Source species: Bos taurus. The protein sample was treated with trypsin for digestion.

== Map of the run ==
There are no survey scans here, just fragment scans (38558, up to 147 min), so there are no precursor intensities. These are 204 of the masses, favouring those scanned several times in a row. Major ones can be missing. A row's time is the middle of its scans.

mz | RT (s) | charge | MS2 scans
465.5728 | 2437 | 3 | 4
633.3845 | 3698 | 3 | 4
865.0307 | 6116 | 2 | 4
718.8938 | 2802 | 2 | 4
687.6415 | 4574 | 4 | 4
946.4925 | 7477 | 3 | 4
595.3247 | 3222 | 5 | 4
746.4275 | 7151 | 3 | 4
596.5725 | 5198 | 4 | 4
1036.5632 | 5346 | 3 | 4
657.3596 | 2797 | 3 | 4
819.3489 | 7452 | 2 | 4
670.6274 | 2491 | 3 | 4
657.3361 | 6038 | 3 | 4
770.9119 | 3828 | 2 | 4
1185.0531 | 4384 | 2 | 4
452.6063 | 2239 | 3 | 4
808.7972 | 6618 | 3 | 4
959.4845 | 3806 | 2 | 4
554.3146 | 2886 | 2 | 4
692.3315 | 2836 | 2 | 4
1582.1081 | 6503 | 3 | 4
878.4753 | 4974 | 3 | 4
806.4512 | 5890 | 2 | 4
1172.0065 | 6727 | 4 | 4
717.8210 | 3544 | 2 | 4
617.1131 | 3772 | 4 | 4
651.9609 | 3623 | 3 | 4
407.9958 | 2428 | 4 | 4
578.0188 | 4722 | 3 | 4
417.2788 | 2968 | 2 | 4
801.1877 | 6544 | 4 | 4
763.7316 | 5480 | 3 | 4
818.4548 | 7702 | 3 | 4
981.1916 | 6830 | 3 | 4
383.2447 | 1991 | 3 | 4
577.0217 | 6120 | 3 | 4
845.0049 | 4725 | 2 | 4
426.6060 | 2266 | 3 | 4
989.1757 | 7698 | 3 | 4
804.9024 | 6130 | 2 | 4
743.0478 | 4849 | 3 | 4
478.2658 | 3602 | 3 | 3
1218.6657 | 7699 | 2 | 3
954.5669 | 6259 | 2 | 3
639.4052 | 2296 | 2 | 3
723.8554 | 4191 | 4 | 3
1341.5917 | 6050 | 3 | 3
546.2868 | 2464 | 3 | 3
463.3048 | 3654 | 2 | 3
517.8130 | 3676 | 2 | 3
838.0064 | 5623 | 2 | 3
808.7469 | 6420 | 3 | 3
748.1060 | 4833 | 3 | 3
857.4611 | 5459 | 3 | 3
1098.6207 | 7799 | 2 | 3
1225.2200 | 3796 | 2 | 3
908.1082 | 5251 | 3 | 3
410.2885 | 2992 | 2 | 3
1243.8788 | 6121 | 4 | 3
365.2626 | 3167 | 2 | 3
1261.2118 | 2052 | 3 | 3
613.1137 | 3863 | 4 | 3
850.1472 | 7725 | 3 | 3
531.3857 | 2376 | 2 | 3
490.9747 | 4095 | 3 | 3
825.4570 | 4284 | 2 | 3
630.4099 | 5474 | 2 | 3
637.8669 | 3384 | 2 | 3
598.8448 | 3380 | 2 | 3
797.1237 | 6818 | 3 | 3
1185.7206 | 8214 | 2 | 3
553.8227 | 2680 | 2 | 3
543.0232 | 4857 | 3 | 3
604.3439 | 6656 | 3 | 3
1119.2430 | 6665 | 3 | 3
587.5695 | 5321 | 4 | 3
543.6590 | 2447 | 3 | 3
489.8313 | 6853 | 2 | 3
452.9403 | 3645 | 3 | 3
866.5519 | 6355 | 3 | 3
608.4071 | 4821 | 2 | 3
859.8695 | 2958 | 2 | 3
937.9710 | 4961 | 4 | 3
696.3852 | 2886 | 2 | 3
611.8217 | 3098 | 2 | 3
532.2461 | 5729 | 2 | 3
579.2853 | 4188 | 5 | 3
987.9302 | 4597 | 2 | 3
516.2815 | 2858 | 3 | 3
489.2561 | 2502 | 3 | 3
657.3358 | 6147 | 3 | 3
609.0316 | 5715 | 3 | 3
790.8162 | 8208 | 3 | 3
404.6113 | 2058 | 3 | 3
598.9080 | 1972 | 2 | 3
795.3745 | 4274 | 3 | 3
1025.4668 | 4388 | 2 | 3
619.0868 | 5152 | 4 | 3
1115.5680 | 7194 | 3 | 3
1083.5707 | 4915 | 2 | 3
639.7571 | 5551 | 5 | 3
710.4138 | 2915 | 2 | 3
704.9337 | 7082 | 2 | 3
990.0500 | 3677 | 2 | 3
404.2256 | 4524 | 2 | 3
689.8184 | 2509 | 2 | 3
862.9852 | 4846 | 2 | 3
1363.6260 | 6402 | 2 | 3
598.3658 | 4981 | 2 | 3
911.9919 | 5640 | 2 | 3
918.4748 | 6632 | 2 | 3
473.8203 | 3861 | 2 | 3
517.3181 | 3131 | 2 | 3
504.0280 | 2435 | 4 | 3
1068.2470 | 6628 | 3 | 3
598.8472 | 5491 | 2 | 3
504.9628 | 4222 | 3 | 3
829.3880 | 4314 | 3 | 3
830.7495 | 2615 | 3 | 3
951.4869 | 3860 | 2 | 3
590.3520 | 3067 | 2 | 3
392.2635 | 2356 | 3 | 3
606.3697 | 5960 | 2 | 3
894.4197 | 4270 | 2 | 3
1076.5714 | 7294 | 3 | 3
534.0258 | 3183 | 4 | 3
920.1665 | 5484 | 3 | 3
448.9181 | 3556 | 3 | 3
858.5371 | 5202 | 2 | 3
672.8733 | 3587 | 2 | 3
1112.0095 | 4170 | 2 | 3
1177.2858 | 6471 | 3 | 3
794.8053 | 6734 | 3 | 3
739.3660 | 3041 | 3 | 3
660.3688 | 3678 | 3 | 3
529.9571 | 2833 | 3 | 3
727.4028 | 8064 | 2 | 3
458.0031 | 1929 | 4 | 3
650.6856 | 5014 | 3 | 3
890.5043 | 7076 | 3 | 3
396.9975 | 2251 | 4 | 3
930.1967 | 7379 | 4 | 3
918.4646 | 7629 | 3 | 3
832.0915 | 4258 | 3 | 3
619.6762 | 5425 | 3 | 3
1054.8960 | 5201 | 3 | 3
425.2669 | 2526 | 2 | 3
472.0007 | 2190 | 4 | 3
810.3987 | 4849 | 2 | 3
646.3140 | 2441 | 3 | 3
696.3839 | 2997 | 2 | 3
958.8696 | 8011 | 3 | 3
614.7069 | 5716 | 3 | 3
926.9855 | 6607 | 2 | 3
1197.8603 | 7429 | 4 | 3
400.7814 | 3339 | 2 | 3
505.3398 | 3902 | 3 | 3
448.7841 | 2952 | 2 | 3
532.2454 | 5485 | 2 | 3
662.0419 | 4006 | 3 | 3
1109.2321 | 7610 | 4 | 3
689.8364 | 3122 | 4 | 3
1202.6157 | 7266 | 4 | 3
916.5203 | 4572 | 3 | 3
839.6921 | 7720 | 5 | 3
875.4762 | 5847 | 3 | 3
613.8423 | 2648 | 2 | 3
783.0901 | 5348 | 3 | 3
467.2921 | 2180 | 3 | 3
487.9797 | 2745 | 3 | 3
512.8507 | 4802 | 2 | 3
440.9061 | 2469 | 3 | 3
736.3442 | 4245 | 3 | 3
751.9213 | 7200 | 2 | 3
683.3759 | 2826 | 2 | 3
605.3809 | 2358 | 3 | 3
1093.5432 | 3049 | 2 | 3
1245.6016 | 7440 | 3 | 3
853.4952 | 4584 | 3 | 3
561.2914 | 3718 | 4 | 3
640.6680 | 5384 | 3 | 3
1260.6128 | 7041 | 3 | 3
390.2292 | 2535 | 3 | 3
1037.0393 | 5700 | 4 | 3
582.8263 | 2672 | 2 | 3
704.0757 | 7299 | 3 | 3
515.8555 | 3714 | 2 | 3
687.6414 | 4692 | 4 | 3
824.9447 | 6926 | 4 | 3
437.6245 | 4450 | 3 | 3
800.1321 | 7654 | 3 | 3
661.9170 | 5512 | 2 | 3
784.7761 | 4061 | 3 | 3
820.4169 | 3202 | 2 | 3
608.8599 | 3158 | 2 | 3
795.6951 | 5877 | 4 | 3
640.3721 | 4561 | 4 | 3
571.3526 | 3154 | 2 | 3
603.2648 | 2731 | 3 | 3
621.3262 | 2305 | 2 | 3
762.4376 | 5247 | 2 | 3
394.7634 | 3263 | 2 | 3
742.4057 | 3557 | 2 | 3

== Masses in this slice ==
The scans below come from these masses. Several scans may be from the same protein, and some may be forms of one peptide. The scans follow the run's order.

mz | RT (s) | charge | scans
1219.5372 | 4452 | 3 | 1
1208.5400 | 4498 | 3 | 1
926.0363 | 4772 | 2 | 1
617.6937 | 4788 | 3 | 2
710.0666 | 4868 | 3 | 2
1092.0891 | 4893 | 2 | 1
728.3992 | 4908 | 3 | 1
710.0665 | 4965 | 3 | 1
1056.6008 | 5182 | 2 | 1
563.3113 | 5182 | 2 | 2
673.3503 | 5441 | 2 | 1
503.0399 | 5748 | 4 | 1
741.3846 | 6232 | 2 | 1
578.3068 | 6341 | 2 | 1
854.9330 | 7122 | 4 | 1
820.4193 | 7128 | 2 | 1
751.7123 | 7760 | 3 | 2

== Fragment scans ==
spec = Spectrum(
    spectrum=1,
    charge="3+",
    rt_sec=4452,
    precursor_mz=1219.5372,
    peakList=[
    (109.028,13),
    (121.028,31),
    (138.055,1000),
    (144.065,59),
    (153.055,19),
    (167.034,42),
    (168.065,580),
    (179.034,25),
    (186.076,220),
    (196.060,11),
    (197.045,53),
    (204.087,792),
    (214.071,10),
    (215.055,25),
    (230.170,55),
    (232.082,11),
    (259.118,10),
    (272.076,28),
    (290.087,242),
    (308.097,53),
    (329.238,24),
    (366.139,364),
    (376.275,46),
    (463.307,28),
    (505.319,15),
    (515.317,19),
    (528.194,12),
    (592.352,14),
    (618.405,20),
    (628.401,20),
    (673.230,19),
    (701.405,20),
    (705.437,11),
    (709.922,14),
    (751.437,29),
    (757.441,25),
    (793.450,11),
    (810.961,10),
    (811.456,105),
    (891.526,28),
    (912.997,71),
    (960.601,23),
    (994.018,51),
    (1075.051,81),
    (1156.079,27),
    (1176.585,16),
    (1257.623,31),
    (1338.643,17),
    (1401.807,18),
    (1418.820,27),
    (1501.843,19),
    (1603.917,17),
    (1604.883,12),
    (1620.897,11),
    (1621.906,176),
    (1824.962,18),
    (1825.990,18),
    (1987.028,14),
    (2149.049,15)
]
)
First choice: [+229.1629]-N[+2236.7623]DTQILEK[+229.1629] isolated at M+1
Estimated confidence: strong, 90%
Peak assignments: 138.055 -> ox HexNAc fragment, 204.087 -> ox HexNAc, 168.065 -> ox HexNAc-2H2O, 366.139 -> ox HexHexNAc, 290.087 -> ox NeuGc-H2O, 186.076 -> ox HexNAc-H2O, 1621.906 -> Y1+, 811.456 -> Y1++, 1075.051 -> Y4++, 912.997 -> Y2++, 144.065 -> ox HexNAc fragment, 230.170 -> tag ion, 308.097 -> ox NeuGc, 994.018 -> Y3++, 376.275 -> y1+, 1418.820 -> Y0+, 1156.079 -> Y5++, 960.601 -> y6+, 618.405 -> y3+, 1824.962 -> Y2+, 2149.049 -> Y4+, 505.319 -> y2+, 1987.028 -> Y3+, 709.922 -> Y0++, 528.194 -> ox Hex2HexNAc

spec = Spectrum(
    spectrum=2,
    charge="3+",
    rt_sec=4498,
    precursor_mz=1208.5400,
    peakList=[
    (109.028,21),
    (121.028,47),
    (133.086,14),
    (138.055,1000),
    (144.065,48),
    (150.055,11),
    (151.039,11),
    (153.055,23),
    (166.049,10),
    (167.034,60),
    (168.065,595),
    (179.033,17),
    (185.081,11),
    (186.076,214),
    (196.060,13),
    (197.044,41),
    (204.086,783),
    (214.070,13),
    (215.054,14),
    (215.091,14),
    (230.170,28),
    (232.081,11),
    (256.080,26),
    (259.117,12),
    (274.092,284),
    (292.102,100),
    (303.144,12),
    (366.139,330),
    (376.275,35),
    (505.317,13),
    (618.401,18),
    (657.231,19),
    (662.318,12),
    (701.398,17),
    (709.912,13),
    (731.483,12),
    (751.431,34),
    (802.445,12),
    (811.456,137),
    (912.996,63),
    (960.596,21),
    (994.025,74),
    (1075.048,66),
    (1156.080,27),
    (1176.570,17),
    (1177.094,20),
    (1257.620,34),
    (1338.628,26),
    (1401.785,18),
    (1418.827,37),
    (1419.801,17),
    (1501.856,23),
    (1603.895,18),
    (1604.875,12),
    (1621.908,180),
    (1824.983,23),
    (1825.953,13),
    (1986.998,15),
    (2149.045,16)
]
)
First choice: [+229.1629]-N[+2204.7724]DTQILEK[+229.1629]
Estimated confidence: strong, 90%
Peak assignments: 138.055 -> ox HexNAc fragment, 204.086 -> ox HexNAc, 168.065 -> ox HexNAc-2H2O, 366.139 -> ox HexHexNAc, 274.092 -> ox NeuAc-H2O, 186.076 -> ox HexNAc-H2O, 1621.908 -> Y1+, 811.456 -> Y1++, 292.102 -> ox NeuAc, 994.025 -> Y3++, 1075.048 -> Y4++, 912.996 -> Y2++, 144.065 -> ox HexNAc fragment, 1418.827 -> Y0+, 376.275 -> y1+, 230.170 -> tag ion, 1156.080 -> Y5++, 1824.983 -> Y2+, 960.596 -> y6+, 657.231 -> ox HexHexNAcNeuAc, 618.401 -> y3+, 505.317 -> y2+, 709.912 -> Y0++, 731.483 -> y4+

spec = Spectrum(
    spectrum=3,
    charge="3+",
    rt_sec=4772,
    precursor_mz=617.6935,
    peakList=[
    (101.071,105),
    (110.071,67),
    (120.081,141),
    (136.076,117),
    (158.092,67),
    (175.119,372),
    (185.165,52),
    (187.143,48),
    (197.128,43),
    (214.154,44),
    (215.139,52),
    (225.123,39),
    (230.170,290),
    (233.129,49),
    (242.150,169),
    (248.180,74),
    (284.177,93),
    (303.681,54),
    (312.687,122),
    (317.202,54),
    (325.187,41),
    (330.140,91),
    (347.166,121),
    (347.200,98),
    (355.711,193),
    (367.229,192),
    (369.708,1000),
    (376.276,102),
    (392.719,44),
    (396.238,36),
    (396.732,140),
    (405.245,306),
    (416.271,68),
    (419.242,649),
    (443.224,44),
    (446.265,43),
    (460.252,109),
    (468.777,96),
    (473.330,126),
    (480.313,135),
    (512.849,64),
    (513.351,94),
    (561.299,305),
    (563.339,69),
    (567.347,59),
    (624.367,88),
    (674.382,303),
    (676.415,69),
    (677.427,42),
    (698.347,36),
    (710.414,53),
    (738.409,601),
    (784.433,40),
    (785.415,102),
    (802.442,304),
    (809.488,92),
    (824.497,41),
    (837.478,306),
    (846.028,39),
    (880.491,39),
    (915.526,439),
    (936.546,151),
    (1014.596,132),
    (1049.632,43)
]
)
First choice: [+229.1629]-HLSGNVVLQLTLGDR
Estimated confidence: very strong, 99%
Peak assignments: 369.708 -> b5++, 419.242 -> b6++, 738.409 -> b5+, 915.526 -> y8+, 175.119 -> y1+, 837.478 -> b6+, 561.299 -> y5+, 802.442 -> y7+, 674.382 -> y6+, 230.170 -> tag ion, 367.229 -> b1+, 242.150 -> internal-LQ, 936.546 -> b7+, 480.313 -> b2+, 1014.596 -> y9+, 312.687 -> b4++, 347.166 -> y3+, 460.252 -> y4+, 101.071 -> Q immonium, 785.415 -> y7-NH3+, 468.777 -> b7++, 284.177 -> b3++, 809.488 -> a6+, 330.140 -> y3-NH3+, 624.367 -> b4+, 110.071 -> H immonium, 158.092 -> y1-NH3+, 567.347 -> b3+, 303.681 -> b4-H2O++, 710.414 -> a5+, 215.139 -> internal-LT, 187.143 -> internal-LT-CO, 392.719 -> y7-H2O++, 443.224 -> y4-NH3+, 214.154 -> internal-LQ-CO, 1049.632 -> b8+, 197.128 -> internal-LT-H2O, 784.433 -> y7-H2O+

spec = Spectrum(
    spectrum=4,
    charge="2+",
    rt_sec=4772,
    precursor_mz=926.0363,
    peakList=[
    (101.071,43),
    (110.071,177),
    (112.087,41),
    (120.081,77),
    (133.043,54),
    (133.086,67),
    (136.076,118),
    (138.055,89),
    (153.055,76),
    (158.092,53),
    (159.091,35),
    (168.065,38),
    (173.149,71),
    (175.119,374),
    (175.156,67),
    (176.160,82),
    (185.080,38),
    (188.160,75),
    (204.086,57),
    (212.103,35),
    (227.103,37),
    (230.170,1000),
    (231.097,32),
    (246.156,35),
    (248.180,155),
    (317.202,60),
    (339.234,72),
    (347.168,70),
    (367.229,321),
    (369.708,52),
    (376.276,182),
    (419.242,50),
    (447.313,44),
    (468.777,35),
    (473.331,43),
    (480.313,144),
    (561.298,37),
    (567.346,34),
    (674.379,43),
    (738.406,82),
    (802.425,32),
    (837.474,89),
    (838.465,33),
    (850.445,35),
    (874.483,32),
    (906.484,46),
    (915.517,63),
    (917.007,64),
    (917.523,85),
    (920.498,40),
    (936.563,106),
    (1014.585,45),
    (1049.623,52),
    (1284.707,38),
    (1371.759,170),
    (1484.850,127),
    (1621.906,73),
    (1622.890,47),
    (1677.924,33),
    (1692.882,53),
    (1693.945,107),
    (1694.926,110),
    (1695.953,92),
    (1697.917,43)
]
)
The same neutral mass as scan 3, in a different charge state and at about the same time. The peaks in common include that scan's b7++, b8+, y1+, y3+, y5+, y6+, y8+ and y9+.
First choice: [+229.1629]-HLSGNVVLQLTLGDR
Estimated confidence: very strong, 99%
Peak assignments: 230.170 -> tag ion, 175.119 -> y1+, 367.229 -> b1+, 110.071 -> H immonium, 1371.759 -> y13+, 480.313 -> b2+, 1484.850 -> y14+, 936.563 -> b7+, 837.474 -> b6+, 917.523 -> precursor-NH3++, 738.406 -> b5+, 339.234 -> a1+, 347.168 -> y3+, 915.517 -> y8+, 158.092 -> y1-NH3+, 1049.623 -> b8+, 1014.585 -> y9+, 674.379 -> y6+, 101.071 -> Q immonium, 112.087 -> R-NH3 immonium, 1284.707 -> y12+, 561.298 -> y5+, 468.777 -> b7++, 567.346 -> b3+

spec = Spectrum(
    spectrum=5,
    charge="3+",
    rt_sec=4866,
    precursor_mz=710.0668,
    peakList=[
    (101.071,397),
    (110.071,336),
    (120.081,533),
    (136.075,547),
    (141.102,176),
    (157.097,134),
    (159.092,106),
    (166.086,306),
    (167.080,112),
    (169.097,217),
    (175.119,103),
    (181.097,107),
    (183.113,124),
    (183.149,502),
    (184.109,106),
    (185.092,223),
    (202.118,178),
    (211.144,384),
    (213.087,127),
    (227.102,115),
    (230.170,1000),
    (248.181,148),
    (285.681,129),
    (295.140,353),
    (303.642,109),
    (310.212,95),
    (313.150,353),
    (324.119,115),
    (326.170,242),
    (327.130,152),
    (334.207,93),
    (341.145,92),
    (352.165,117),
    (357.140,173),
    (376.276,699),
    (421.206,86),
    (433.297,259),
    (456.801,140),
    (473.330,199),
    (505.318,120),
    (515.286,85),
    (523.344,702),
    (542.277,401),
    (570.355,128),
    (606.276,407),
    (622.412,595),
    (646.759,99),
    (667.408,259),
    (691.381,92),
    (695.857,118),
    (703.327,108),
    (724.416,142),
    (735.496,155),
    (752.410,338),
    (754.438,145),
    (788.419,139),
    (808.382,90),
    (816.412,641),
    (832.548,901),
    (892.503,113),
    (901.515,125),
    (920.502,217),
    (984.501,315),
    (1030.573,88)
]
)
First choice: [+229.1629]-M[+15.9949]NDPLPAPSQPIVFK[+229.1629]
Estimated confidence: very strong, 99%
Peak assignments: 230.170 -> tag ion, 832.548 -> y5+, 523.344 -> y2+, 376.276 -> y1+, 816.412 -> b5+, 622.412 -> y3+, 120.081 -> F immonium, 606.276 -> b3+, 542.277 -> b3-CH4SO+, 101.071 -> Q immonium, 295.140 -> internal-PSQ-H2O, 313.150 -> internal-PSQ, 752.410 -> b5-CH4SO+, 984.501 -> b7+, 326.170 -> internal-DPL, 920.502 -> b7-CH4SO+, 735.496 -> y4+, 327.130 -> internal-NDP, 788.419 -> a5+, 703.327 -> b4+, 310.212 -> internal-PIV

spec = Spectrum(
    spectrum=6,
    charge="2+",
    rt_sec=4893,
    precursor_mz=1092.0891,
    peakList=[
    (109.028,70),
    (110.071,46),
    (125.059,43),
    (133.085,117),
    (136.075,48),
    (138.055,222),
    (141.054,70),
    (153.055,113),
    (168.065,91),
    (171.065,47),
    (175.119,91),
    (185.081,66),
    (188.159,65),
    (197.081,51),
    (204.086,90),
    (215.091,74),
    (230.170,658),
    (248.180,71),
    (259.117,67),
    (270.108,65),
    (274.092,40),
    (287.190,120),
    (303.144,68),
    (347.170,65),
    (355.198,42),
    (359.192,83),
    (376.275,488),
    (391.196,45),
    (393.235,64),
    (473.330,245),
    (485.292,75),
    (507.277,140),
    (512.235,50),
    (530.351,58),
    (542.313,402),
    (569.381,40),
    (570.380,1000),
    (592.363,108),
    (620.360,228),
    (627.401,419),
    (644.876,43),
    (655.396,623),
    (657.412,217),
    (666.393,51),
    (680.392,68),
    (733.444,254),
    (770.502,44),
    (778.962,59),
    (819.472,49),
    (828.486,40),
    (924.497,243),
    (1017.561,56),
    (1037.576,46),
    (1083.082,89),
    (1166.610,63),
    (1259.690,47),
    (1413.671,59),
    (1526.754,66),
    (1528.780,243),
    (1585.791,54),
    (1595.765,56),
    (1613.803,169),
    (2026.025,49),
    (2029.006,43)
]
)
First choice: [+229.1629]-GPTGIPGDIESC[+57.0215]LSPPK[+229.1629]
Estimated confidence: very strong, 99%
Peak assignments: 570.380 -> y3+, 230.170 -> tag ion, 655.396 -> b5+, 376.275 -> y1+, 627.401 -> a5+, 542.313 -> b4+, 473.330 -> y2+, 924.497 -> b8+, 1528.780 -> y12+, 657.412 -> y4+, 1613.803 -> b14+, 287.190 -> b1+, 1083.082 -> precursor-H2O++, 485.292 -> b3+, 1526.754 -> b13+, 270.108 -> internal-PGD, 1166.610 -> b10+, 1413.671 -> b12+, 1595.765 -> b14-H2O+, 1017.561 -> y7+, 512.235 -> internal-PGDIE, 1259.690 -> y9+, 1037.576 -> b9+, 770.502 -> y5+

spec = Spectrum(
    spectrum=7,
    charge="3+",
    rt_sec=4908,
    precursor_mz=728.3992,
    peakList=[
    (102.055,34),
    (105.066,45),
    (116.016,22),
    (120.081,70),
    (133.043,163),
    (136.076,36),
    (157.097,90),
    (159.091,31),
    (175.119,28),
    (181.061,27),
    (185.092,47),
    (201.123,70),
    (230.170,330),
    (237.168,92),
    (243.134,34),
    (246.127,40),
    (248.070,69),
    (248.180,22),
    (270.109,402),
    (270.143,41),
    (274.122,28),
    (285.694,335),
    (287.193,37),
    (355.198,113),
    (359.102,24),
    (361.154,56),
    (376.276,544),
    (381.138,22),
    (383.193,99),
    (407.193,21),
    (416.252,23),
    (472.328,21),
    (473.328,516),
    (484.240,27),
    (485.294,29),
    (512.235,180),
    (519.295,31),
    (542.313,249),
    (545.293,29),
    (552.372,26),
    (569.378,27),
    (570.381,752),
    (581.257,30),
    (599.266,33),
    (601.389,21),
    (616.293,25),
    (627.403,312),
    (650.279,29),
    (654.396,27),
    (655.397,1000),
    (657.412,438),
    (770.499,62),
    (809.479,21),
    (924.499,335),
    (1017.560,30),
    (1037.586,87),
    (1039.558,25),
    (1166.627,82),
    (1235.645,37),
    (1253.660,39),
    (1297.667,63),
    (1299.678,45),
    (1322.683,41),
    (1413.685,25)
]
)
The same neutral mass as scan 6, at another charge and at about the same time. Shared peaks include scan 6's b10+, b12+, y1+, y2+, y3+, y4+, y5+ and y7+.
First choice: [+229.1629]-GPTGIPGDIESC[+57.0215]LSPPK[+229.1629]
Estimated confidence: very strong, 99%
Peak assignments: 655.397 -> b5+, 570.381 -> y3+, 376.276 -> y1+, 473.328 -> y2+, 657.412 -> y4+, 270.109 -> internal-PGD, 924.499 -> b8+, 285.694 -> y3++, 230.170 -> tag ion, 627.403 -> a5+, 542.313 -> b4+, 512.235 -> internal-PGDIE, 133.043 -> C(cam) immonium, 383.193 -> internal-IPGD, 237.168 -> y2++, 157.097 -> internal-SP-CO, 1037.586 -> b9+, 1166.627 -> b10+, 201.123 -> internal-LS, 248.070 -> internal-SC[+57.0215], 770.499 -> y5+, 361.154 -> internal-SC[+57.0215]L, 185.092 -> internal-SP, 246.127 -> internal-C[+57.0215]L-CO, 1253.660 -> b11+, 287.193 -> b1+, 1235.645 -> b11-H2O+, 102.055 -> E immonium, 243.134 -> internal-IE, 599.266 -> internal-PGDIES, 1017.560 -> y7+, 485.294 -> b3+, 274.122 -> internal-C[+57.0215]L, 552.372 -> y3-H2O+, 1413.685 -> b12+, 809.479 -> b7+

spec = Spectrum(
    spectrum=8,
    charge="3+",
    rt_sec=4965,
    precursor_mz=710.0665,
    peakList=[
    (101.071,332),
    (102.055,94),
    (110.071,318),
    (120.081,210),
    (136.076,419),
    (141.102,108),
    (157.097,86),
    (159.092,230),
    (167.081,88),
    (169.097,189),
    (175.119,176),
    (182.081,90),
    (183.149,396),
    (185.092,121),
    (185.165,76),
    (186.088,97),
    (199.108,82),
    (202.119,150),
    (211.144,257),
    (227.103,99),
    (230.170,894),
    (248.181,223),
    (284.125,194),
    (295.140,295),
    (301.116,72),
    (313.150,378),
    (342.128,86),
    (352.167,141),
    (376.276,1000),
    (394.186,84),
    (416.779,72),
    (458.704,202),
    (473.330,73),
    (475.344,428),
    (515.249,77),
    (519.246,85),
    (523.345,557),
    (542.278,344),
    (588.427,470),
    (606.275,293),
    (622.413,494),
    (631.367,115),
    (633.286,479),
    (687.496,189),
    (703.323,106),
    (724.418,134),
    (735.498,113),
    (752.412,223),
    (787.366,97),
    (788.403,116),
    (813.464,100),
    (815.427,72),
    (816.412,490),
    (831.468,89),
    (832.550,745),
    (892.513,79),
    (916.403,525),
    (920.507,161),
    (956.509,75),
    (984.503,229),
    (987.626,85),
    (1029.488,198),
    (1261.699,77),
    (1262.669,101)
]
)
First choice: [+229.1629]-C[+57.0215]ENPGELLNGQVIVK[+229.1629]
Estimated confidence: strong, 85%
Peak assignments: 376.276 -> y1+, 230.170 -> tag ion, 916.403 -> b6+, 633.286 -> b3+, 588.427 -> y3+, 475.344 -> y2+, 101.071 -> Q immonium, 1029.488 -> b7+, 284.125 -> internal-PGE, 687.496 -> y4+, 787.366 -> b5+, 102.055 -> E immonium, 519.246 -> b2+

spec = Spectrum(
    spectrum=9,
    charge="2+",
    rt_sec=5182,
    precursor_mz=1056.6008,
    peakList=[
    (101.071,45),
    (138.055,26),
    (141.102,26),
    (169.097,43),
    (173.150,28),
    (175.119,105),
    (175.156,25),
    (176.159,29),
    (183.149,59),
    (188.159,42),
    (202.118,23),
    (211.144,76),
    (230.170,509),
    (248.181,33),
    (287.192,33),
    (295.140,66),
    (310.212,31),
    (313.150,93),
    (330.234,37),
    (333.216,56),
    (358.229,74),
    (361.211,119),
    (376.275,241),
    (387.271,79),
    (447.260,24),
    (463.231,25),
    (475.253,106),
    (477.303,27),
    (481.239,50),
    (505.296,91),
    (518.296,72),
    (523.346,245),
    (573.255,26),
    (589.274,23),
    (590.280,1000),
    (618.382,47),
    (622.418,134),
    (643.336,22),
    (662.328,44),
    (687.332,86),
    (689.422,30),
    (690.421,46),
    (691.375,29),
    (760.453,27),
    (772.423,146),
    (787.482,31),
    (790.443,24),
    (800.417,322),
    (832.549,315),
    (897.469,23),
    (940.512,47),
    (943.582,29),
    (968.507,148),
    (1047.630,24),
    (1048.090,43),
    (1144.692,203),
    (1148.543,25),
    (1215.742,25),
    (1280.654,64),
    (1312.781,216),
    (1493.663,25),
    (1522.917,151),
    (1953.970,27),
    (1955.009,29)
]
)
Against scan 5, the neutral mass is about 15.99 Da lighter. Recurring here: scan 5's y1+, y2+, y3+ and y5+. Moved by the same mass: that scan's b3+ to 590.280, b4+ to 687.332, b5+ to 800.417, b7+ to 968.507.
First choice: [+229.1629]-MNDPLPAPSQPIVFK[+229.1629]
Estimated confidence: very strong, 99%
Peak assignments: 590.280 -> b3+, 230.170 -> tag ion, 800.417 -> b5+, 832.549 -> y5+, 523.346 -> y2+, 376.275 -> y1+, 1312.781 -> y10+, 1144.692 -> y8+, 1522.917 -> y12+, 968.507 -> b7+, 772.423 -> a5+, 622.418 -> y3+, 361.211 -> b1+, 475.253 -> b2+, 313.150 -> internal-PSQ, 687.332 -> b4+, 211.144 -> internal-PL, 295.140 -> internal-PSQ-H2O, 1280.654 -> b10+, 183.149 -> internal-PL-CO, 333.216 -> a1+, 481.239 -> internal-PAPSQ, 940.512 -> a7+, 101.071 -> Q immonium, 169.097 -> internal-PA, 1048.090 -> precursor-NH3++, 310.212 -> internal-PIV, 943.582 -> y6-NH3+, 573.255 -> b3-NH3+, 141.102 -> internal-PA-CO, 447.260 -> a2+, 1047.630 -> y7+, 897.469 -> b6+
Probable second peptide in the scan: [+229.1629]-GAFLAASDQELDC[+57.0215]DVLR/2 at m/z 1055.03, with 175.119 -> y1+, 358.229 -> b2+, 387.271 -> y3+, 505.296 -> b3+, 618.382 -> b4+, 662.328 -> y5+, 689.422 -> b5+, 760.453 -> b6+

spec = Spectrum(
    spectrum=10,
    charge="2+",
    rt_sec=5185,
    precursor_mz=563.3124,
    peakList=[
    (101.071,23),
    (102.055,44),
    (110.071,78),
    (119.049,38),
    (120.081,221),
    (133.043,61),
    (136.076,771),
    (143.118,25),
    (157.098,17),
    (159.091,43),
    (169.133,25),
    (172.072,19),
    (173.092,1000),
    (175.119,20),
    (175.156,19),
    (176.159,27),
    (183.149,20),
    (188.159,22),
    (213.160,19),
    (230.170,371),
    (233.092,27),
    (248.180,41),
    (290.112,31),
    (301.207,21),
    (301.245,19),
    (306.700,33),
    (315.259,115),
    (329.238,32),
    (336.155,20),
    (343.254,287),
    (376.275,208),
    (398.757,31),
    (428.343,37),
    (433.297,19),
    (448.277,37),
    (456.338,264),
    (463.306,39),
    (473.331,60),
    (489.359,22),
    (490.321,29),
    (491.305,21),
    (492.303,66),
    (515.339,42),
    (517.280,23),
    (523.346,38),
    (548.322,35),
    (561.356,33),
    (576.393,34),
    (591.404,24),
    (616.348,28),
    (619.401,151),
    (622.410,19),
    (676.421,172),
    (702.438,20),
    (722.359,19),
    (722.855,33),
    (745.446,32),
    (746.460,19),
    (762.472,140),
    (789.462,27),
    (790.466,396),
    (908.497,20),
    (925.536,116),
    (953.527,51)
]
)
First choice: [+229.1629]-LLYGNYPG
Estimated confidence: very strong, 98%
Peak assignments: 173.092 -> y2+, 136.076 -> Y immonium, 790.466 -> b5+, 230.170 -> tag ion, 343.254 -> b1+, 456.338 -> b2+, 676.421 -> b4+, 619.401 -> b3+, 762.472 -> a5+, 925.536 -> a6+, 315.259 -> a1+, 953.527 -> b6+, 428.343 -> a2+, 591.404 -> a3+, 336.155 -> y3+, 172.072 -> internal-GN

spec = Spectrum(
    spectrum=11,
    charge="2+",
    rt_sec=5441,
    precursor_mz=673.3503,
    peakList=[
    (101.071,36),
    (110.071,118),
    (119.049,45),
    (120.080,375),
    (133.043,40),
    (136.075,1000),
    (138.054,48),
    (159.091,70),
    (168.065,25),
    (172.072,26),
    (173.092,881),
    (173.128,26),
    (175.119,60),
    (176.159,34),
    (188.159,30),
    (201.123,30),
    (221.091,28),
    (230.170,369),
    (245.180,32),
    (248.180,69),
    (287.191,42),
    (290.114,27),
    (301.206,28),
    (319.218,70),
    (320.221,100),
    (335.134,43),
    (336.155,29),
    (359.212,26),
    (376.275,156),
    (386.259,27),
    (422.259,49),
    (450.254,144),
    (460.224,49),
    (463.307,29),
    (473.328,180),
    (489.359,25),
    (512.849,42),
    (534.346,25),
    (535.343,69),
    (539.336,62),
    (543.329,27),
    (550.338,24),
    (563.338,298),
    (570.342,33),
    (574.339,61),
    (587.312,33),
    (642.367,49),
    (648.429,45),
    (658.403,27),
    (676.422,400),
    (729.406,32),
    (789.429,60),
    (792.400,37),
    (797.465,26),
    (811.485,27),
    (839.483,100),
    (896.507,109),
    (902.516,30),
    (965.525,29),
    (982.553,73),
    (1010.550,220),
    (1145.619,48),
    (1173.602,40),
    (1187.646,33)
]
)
Relative to scan 10, the neutral mass is about 220.08 Da heavier. Shared peaks include scan 10's y2+ and y3+. Moved by the same mass: scan 10's b1+ to 563.338 (b3+ here), b2+ to 676.422 (b4+ here), b3+ to 839.483 (b5+ here), b4+ to 896.507 (b6+ here), b5+ to 1010.550 (b7+ here).
First choice: [+229.1629]-GYLLYGNYPG
Estimated confidence: very strong, 99%
Peak assignments: 136.075 -> Y immonium, 173.092 -> y2+, 676.422 -> b4+, 230.170 -> tag ion, 563.338 -> b3+, 1010.550 -> b7+, 450.254 -> b2+, 896.507 -> b6+, 839.483 -> b5+, 982.553 -> a7+, 535.343 -> a3+, 422.259 -> a2+, 1145.619 -> a8+, 648.429 -> a4+, 335.134 -> internal-YGN, 287.191 -> b1+, 1173.602 -> b8+, 336.155 -> y3+, 221.091 -> internal-YG, 811.485 -> a5+, 172.072 -> internal-GN

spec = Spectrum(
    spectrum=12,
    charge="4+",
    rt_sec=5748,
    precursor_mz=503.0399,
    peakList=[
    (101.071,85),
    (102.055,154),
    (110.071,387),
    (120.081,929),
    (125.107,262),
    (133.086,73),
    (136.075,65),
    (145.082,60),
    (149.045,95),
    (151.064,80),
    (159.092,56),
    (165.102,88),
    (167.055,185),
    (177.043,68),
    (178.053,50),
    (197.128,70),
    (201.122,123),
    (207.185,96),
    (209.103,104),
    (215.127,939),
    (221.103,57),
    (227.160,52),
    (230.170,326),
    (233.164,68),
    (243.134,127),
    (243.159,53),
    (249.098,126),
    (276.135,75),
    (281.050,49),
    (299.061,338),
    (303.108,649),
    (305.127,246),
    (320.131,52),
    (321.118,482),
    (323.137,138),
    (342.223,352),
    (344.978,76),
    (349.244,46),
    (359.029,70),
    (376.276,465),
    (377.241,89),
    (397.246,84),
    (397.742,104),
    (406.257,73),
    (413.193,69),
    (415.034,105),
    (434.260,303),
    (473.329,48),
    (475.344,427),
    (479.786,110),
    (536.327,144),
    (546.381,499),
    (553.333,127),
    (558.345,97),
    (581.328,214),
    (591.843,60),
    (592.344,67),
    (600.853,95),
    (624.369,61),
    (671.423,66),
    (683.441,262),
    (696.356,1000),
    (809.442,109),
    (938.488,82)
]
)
First choice: [+229.1629]-FGFDIELFQHAVK[+229.1629]
Estimated confidence: strong, 90%
Peak assignments: 696.356 -> b4+, 120.081 -> F immonium, 546.381 -> y3+, 376.276 -> y1+, 475.344 -> y2+, 110.071 -> H immonium, 342.223 -> y4++, 230.170 -> tag ion, 434.260 -> b2+, 683.441 -> y4+, 581.328 -> b3+, 102.055 -> E immonium, 536.327 -> y7++, 553.333 -> a3+, 243.134 -> internal-IE, 479.786 -> y6++, 809.442 -> b5+, 209.103 -> internal-HA, 397.742 -> y5-NH3++, 600.853 -> y8++, 377.241 -> b1+, 101.071 -> Q immonium, 938.488 -> b6+, 276.135 -> internal-FQ, 406.257 -> y5++, 413.193 -> internal-FQH, 592.344 -> y8-H2O++ M+1, 591.843 -> y8-H2O++, 349.244 -> a1+

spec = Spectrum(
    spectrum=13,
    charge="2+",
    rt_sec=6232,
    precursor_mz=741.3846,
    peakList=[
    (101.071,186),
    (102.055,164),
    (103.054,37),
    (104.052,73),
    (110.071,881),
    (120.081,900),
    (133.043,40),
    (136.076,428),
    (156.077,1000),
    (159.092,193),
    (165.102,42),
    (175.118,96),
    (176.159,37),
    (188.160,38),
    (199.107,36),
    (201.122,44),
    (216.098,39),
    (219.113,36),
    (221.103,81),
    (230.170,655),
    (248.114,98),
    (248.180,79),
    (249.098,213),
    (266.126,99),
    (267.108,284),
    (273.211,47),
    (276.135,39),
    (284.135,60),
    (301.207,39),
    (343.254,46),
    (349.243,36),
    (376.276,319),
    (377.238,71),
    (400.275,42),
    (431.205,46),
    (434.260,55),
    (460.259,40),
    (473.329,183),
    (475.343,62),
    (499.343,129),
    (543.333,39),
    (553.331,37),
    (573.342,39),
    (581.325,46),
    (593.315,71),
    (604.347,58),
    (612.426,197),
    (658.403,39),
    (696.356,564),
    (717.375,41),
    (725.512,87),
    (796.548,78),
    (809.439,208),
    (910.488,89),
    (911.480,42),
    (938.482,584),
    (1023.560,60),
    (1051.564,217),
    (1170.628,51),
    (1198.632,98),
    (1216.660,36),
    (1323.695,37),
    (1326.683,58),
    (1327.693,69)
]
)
Against scan 12, the neutral mass is about 527.38 Da lighter. The peaks in common include scan 12's b1+, b2+, b3+, b4+, b5+ and b6+.
First choice: [+229.1629]-FGFDIELFQH
Estimated confidence: very strong, 99%
Peak assignments: 156.077 -> y1+, 120.081 -> F immonium, 110.071 -> H immonium, 230.170 -> tag ion, 938.482 -> b6+, 696.356 -> b4+, 267.108 -> y2-NH3+, 1051.564 -> b7+, 809.439 -> b5+, 101.071 -> Q immonium, 102.055 -> E immonium, 266.126 -> y2-H2O+, 1198.632 -> b8+, 910.488 -> a6+, 377.238 -> b1+, 1327.693 -> b9+ M+1, 284.135 -> y2+, 1326.683 -> b9+, 434.260 -> b2+, 431.205 -> y3+, 581.325 -> b3+, 276.135 -> internal-FQ, 553.331 -> a3+, 349.243 -> a1+

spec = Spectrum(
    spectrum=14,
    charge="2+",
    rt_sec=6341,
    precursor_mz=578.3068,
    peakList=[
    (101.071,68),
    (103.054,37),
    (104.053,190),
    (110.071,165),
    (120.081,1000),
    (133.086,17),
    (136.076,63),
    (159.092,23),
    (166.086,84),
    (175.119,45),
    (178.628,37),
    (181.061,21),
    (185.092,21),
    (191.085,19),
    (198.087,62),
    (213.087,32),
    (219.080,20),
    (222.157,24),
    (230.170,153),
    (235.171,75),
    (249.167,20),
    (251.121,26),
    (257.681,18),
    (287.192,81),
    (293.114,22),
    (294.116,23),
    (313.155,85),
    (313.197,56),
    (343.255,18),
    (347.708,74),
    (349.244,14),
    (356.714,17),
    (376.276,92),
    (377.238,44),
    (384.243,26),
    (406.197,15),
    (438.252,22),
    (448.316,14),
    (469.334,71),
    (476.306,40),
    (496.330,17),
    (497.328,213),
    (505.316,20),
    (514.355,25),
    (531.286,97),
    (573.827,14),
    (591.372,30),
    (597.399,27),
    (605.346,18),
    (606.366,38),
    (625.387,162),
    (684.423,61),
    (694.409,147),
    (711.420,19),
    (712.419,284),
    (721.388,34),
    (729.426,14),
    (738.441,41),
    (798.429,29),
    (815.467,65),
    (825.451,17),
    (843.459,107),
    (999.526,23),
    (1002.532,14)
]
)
First choice: [+229.1629]-GPIQSMFF
Estimated confidence: very strong, 99%
Peak assignments: 120.081 -> F immonium, 712.419 -> b5+, 497.328 -> b3+, 104.053 -> M immonium, 625.387 -> b4+, 230.170 -> tag ion, 694.409 -> b5-H2O+, 843.459 -> b6+, 313.155 -> y2+, 166.086 -> y1+, 287.192 -> b1+, 469.334 -> a3+, 101.071 -> Q immonium, 815.467 -> a6+, 684.423 -> a5+, 384.243 -> b2+, 219.080 -> internal-SM, 191.085 -> internal-SM-CO, 825.451 -> b6-H2O+

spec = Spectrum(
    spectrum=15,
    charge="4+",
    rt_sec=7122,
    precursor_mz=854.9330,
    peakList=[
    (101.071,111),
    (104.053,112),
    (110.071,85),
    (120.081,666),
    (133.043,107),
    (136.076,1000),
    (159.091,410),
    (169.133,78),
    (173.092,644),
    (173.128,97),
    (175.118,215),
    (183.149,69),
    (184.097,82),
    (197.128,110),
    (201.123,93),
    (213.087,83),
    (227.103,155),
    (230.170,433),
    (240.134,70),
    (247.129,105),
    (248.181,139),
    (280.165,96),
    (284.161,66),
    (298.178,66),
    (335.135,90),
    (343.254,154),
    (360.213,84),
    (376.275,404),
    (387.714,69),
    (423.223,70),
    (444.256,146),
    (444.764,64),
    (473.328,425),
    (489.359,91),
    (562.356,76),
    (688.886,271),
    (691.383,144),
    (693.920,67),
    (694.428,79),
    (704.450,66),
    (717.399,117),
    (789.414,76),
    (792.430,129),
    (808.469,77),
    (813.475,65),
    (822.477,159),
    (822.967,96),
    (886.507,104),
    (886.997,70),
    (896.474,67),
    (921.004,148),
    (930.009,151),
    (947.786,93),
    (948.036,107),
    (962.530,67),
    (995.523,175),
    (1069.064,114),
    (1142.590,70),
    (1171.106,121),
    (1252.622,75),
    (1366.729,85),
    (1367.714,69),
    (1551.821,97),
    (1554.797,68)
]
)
First choice: [+229.1629]-LDTTETEK[+229.1629]GPIQSMFFGYLLYGNYP[+15.9949]G isolated at M+1
Estimated confidence: moderate, 65%
Also possible: [+229.1629]-LDTTETEK[+229.1629]GPIQSM[+15.9949]FFGYLLYGNYPG isolated at M+1 [very weak, 10%]; [+229.1629]-LDTTETEK[+229.1629]GPIQSM[+15.9949]FFGYLLYGN[+0.9840]YPG [very weak, 5%]
Peak assignments for the first candidate: 136.076 -> Y immonium, 120.081 -> F immonium, 230.170 -> tag ion, 688.886 -> b8++, 995.523 -> b14++, 822.477 -> b11++, 343.254 -> b1+, 930.009 -> b13++, 921.004 -> b13-H2O++, 1171.106 -> b17++, 717.399 -> b9++, 1069.064 -> b15++, 104.053 -> M immonium, 101.071 -> Q immonium, 886.507 -> b12++, 335.135 -> internal-YGN, 789.414 -> b5+, 1252.622 -> b18++, 1142.590 -> b16++, 813.475 -> b11-H2O++

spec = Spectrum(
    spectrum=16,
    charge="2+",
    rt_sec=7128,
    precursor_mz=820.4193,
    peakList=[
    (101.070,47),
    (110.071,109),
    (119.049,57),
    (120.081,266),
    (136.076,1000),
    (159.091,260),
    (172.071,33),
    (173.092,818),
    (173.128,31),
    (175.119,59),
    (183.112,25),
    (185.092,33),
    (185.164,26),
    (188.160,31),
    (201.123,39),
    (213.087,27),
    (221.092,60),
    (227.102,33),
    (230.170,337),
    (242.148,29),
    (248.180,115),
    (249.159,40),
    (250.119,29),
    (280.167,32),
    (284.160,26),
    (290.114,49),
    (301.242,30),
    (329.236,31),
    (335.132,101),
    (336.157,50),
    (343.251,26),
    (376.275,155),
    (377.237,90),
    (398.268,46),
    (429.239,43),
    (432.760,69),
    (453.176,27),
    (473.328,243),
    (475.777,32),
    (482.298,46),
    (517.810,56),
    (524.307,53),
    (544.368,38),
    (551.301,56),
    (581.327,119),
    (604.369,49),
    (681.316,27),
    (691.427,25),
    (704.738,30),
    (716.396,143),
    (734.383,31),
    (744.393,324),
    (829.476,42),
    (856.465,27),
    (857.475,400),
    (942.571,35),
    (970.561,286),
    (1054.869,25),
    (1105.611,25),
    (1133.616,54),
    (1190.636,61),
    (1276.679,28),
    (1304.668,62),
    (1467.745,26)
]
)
Compared with scan 11, this peptide measures about 294.14 Da heavier. Shared peaks include scan 11's y2+ and y3+. Shifted by that mass: scan 11's b1+ to 581.327 (b3+ here), b2+ to 744.393 (b4+ here), b3+ to 857.475 (b5+ here), b4+ to 970.561 (b6+ here), b5+ to 1133.616 (b7+ here).
First choice: [+229.1629]-FFGYLLYGNYPG
Estimated confidence: very strong, 99%
Peak assignments: 136.076 -> Y immonium, 173.092 -> y2+, 857.475 -> b5+, 230.170 -> tag ion, 744.393 -> b4+, 970.561 -> b6+, 120.081 -> F immonium, 716.396 -> a4+, 581.327 -> b3+, 335.132 -> internal-YGN, 377.237 -> b1+, 1304.668 -> b9+, 1190.636 -> b8+, 221.092 -> internal-GY, 1133.616 -> b7+, 524.307 -> b2+, 336.157 -> y3+, 829.476 -> a5+, 172.071 -> internal-GN, 1467.745 -> b10+

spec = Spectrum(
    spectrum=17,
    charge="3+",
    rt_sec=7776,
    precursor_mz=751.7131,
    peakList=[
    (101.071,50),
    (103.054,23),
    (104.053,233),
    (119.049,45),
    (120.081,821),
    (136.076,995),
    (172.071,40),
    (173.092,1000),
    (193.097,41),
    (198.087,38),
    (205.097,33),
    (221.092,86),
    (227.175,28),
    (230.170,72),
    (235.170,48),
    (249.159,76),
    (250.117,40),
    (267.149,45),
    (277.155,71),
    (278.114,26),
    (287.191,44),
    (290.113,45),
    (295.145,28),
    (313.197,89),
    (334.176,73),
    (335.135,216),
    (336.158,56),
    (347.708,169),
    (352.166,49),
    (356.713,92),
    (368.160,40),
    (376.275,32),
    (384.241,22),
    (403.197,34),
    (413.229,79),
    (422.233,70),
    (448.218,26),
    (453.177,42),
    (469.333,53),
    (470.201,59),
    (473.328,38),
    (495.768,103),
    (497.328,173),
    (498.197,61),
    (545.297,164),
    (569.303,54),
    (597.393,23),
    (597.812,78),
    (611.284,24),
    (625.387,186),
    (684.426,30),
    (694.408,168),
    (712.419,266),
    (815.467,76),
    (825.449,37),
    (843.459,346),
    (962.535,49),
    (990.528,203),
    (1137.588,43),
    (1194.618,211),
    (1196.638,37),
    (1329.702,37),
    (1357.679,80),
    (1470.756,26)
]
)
Relative to scan 16, the neutral mass is about 613.29 Da heavier. Shared peaks include that scan's y2+ and y3+. Shifted by that mass: scan 16's b1+ to 990.528 (b7+ here), b2+ to 1137.588 (b8+ here), b3+ to 1194.618 (b9+ here), b4+ to 1357.679 (b10+ here), b5+ to 1470.756 (b11+ here).
First choice: [+229.1629]-GPIQSMFFGYLLYGNYPG
Estimated confidence: very strong, 99%
Peak assignments: 173.092 -> y2+, 136.076 -> Y immonium, 120.081 -> F immonium, 843.459 -> b6+, 712.419 -> b5+, 104.053 -> M immonium, 335.135 -> internal-YGN, 1194.618 -> b9+, 990.528 -> b7+, 625.387 -> b4+, 497.328 -> b3+, 694.408 -> b5-H2O+, 221.092 -> internal-GY, 1357.679 -> b10+, 249.159 -> internal-YL-CO, 815.467 -> a6+, 334.176 -> internal-GYL, 230.170 -> tag ion, 277.155 -> internal-YL, 498.197 -> internal-YGNY, 336.158 -> y3+, 469.333 -> a3+, 101.071 -> Q immonium, 962.535 -> a7+, 352.166 -> internal-FFG, 267.149 -> internal-FF-CO, 287.191 -> b1+, 1137.588 -> b8+, 193.097 -> internal-GY-CO, 368.160 -> internal-FGY, 250.117 -> internal-NY-CO, 172.071 -> internal-GN, 825.449 -> b6-H2O+, 205.097 -> internal-FG, 684.426 -> a5+, 227.175 -> internal-LL, 295.145 -> internal-FF, 1470.756 -> b11+, 278.114 -> internal-NY, 448.218 -> internal-LYGN, 597.393 -> a4+, 384.241 -> b2+

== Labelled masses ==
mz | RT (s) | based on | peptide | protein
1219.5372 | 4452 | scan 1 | [+229.1629]-N[+2236.7623]DTQILEK[+229.1629] isolated at M+1 | Protein HP-25 homolog 2 (Q2KIU3)
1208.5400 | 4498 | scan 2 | [+229.1629]-N[+2204.7724]DTQILEK[+229.1629] | Protein HP-25 homolog 2 (Q2KIU3)
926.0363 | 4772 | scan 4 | [+229.1629]-HLSGNVVLQLTLGDR | Protein HP-25 homolog 2 (Q2KIU3)
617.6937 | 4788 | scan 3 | [+229.1629]-HLSGNVVLQLTLGDR | Protein HP-25 homolog 2 (Q2KIU3)
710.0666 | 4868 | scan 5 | [+229.1629]-M[+15.9949]NDPLPAPSQPIVFK[+229.1629] | Protein HP-25 homolog 2 (Q2KIU3)
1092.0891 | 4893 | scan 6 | [+229.1629]-GPTGIPGDIESC[+57.0215]LSPPK[+229.1629] | Protein HP-25 homolog 2 (Q2KIU3)
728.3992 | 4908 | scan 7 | [+229.1629]-GPTGIPGDIESC[+57.0215]LSPPK[+229.1629] | Protein HP-25 homolog 2 (Q2KIU3)
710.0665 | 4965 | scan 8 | [+229.1629]-C[+57.0215]ENPGELLNGQVIVK[+229.1629] | C4BPA
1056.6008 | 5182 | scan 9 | [+229.1629]-MNDPLPAPSQPIVFK[+229.1629] | Protein HP-25 homolog 2 (Q2KIU3)
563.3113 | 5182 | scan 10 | [+229.1629]-LLYGNYPG | Protein HP-25 homolog 2 (Q2KIU3)
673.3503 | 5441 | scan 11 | [+229.1629]-GYLLYGNYPG | Protein HP-25 homolog 2 (Q2KIU3)
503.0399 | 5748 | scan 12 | [+229.1629]-FGFDIELFQHAVK[+229.1629] | Protein HP-25 homolog 2 (Q2KIU3)
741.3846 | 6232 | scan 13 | [+229.1629]-FGFDIELFQH | Protein HP-25 homolog 2 (Q2KIU3)
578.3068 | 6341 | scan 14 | [+229.1629]-GPIQSMFF | Protein HP-25 homolog 2 (Q2KIU3)
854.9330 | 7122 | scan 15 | [+229.1629]-LDTTETEK[+229.1629]GPIQSMFFGYLLYGNYP[+15.9949]G isolated at M+1 (uncertain) | Protein HP-25 homolog 2 (Q2KIU3), if the peptide is right
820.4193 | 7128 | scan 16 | [+229.1629]-FFGYLLYGNYPG | Protein HP-25 homolog 2 (Q2KIU3)
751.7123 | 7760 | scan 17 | [+229.1629]-GPIQSMFFGYLLYGNYPG | Protein HP-25 homolog 2 (Q2KIU3)

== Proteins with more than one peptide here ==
- Scans 1, 2, 3, 4, 5, 6, 7, 9, 10, 11, 12, 13, 14, 16 and 17: 11 peptides of Protein HP-25 homolog 2 (Q2KIU3). These scans cover residues 70-86, 93-107, 134-146, 152-159, 169-183 and 198-215 of its 215 residues. Scan 15 may belong here too.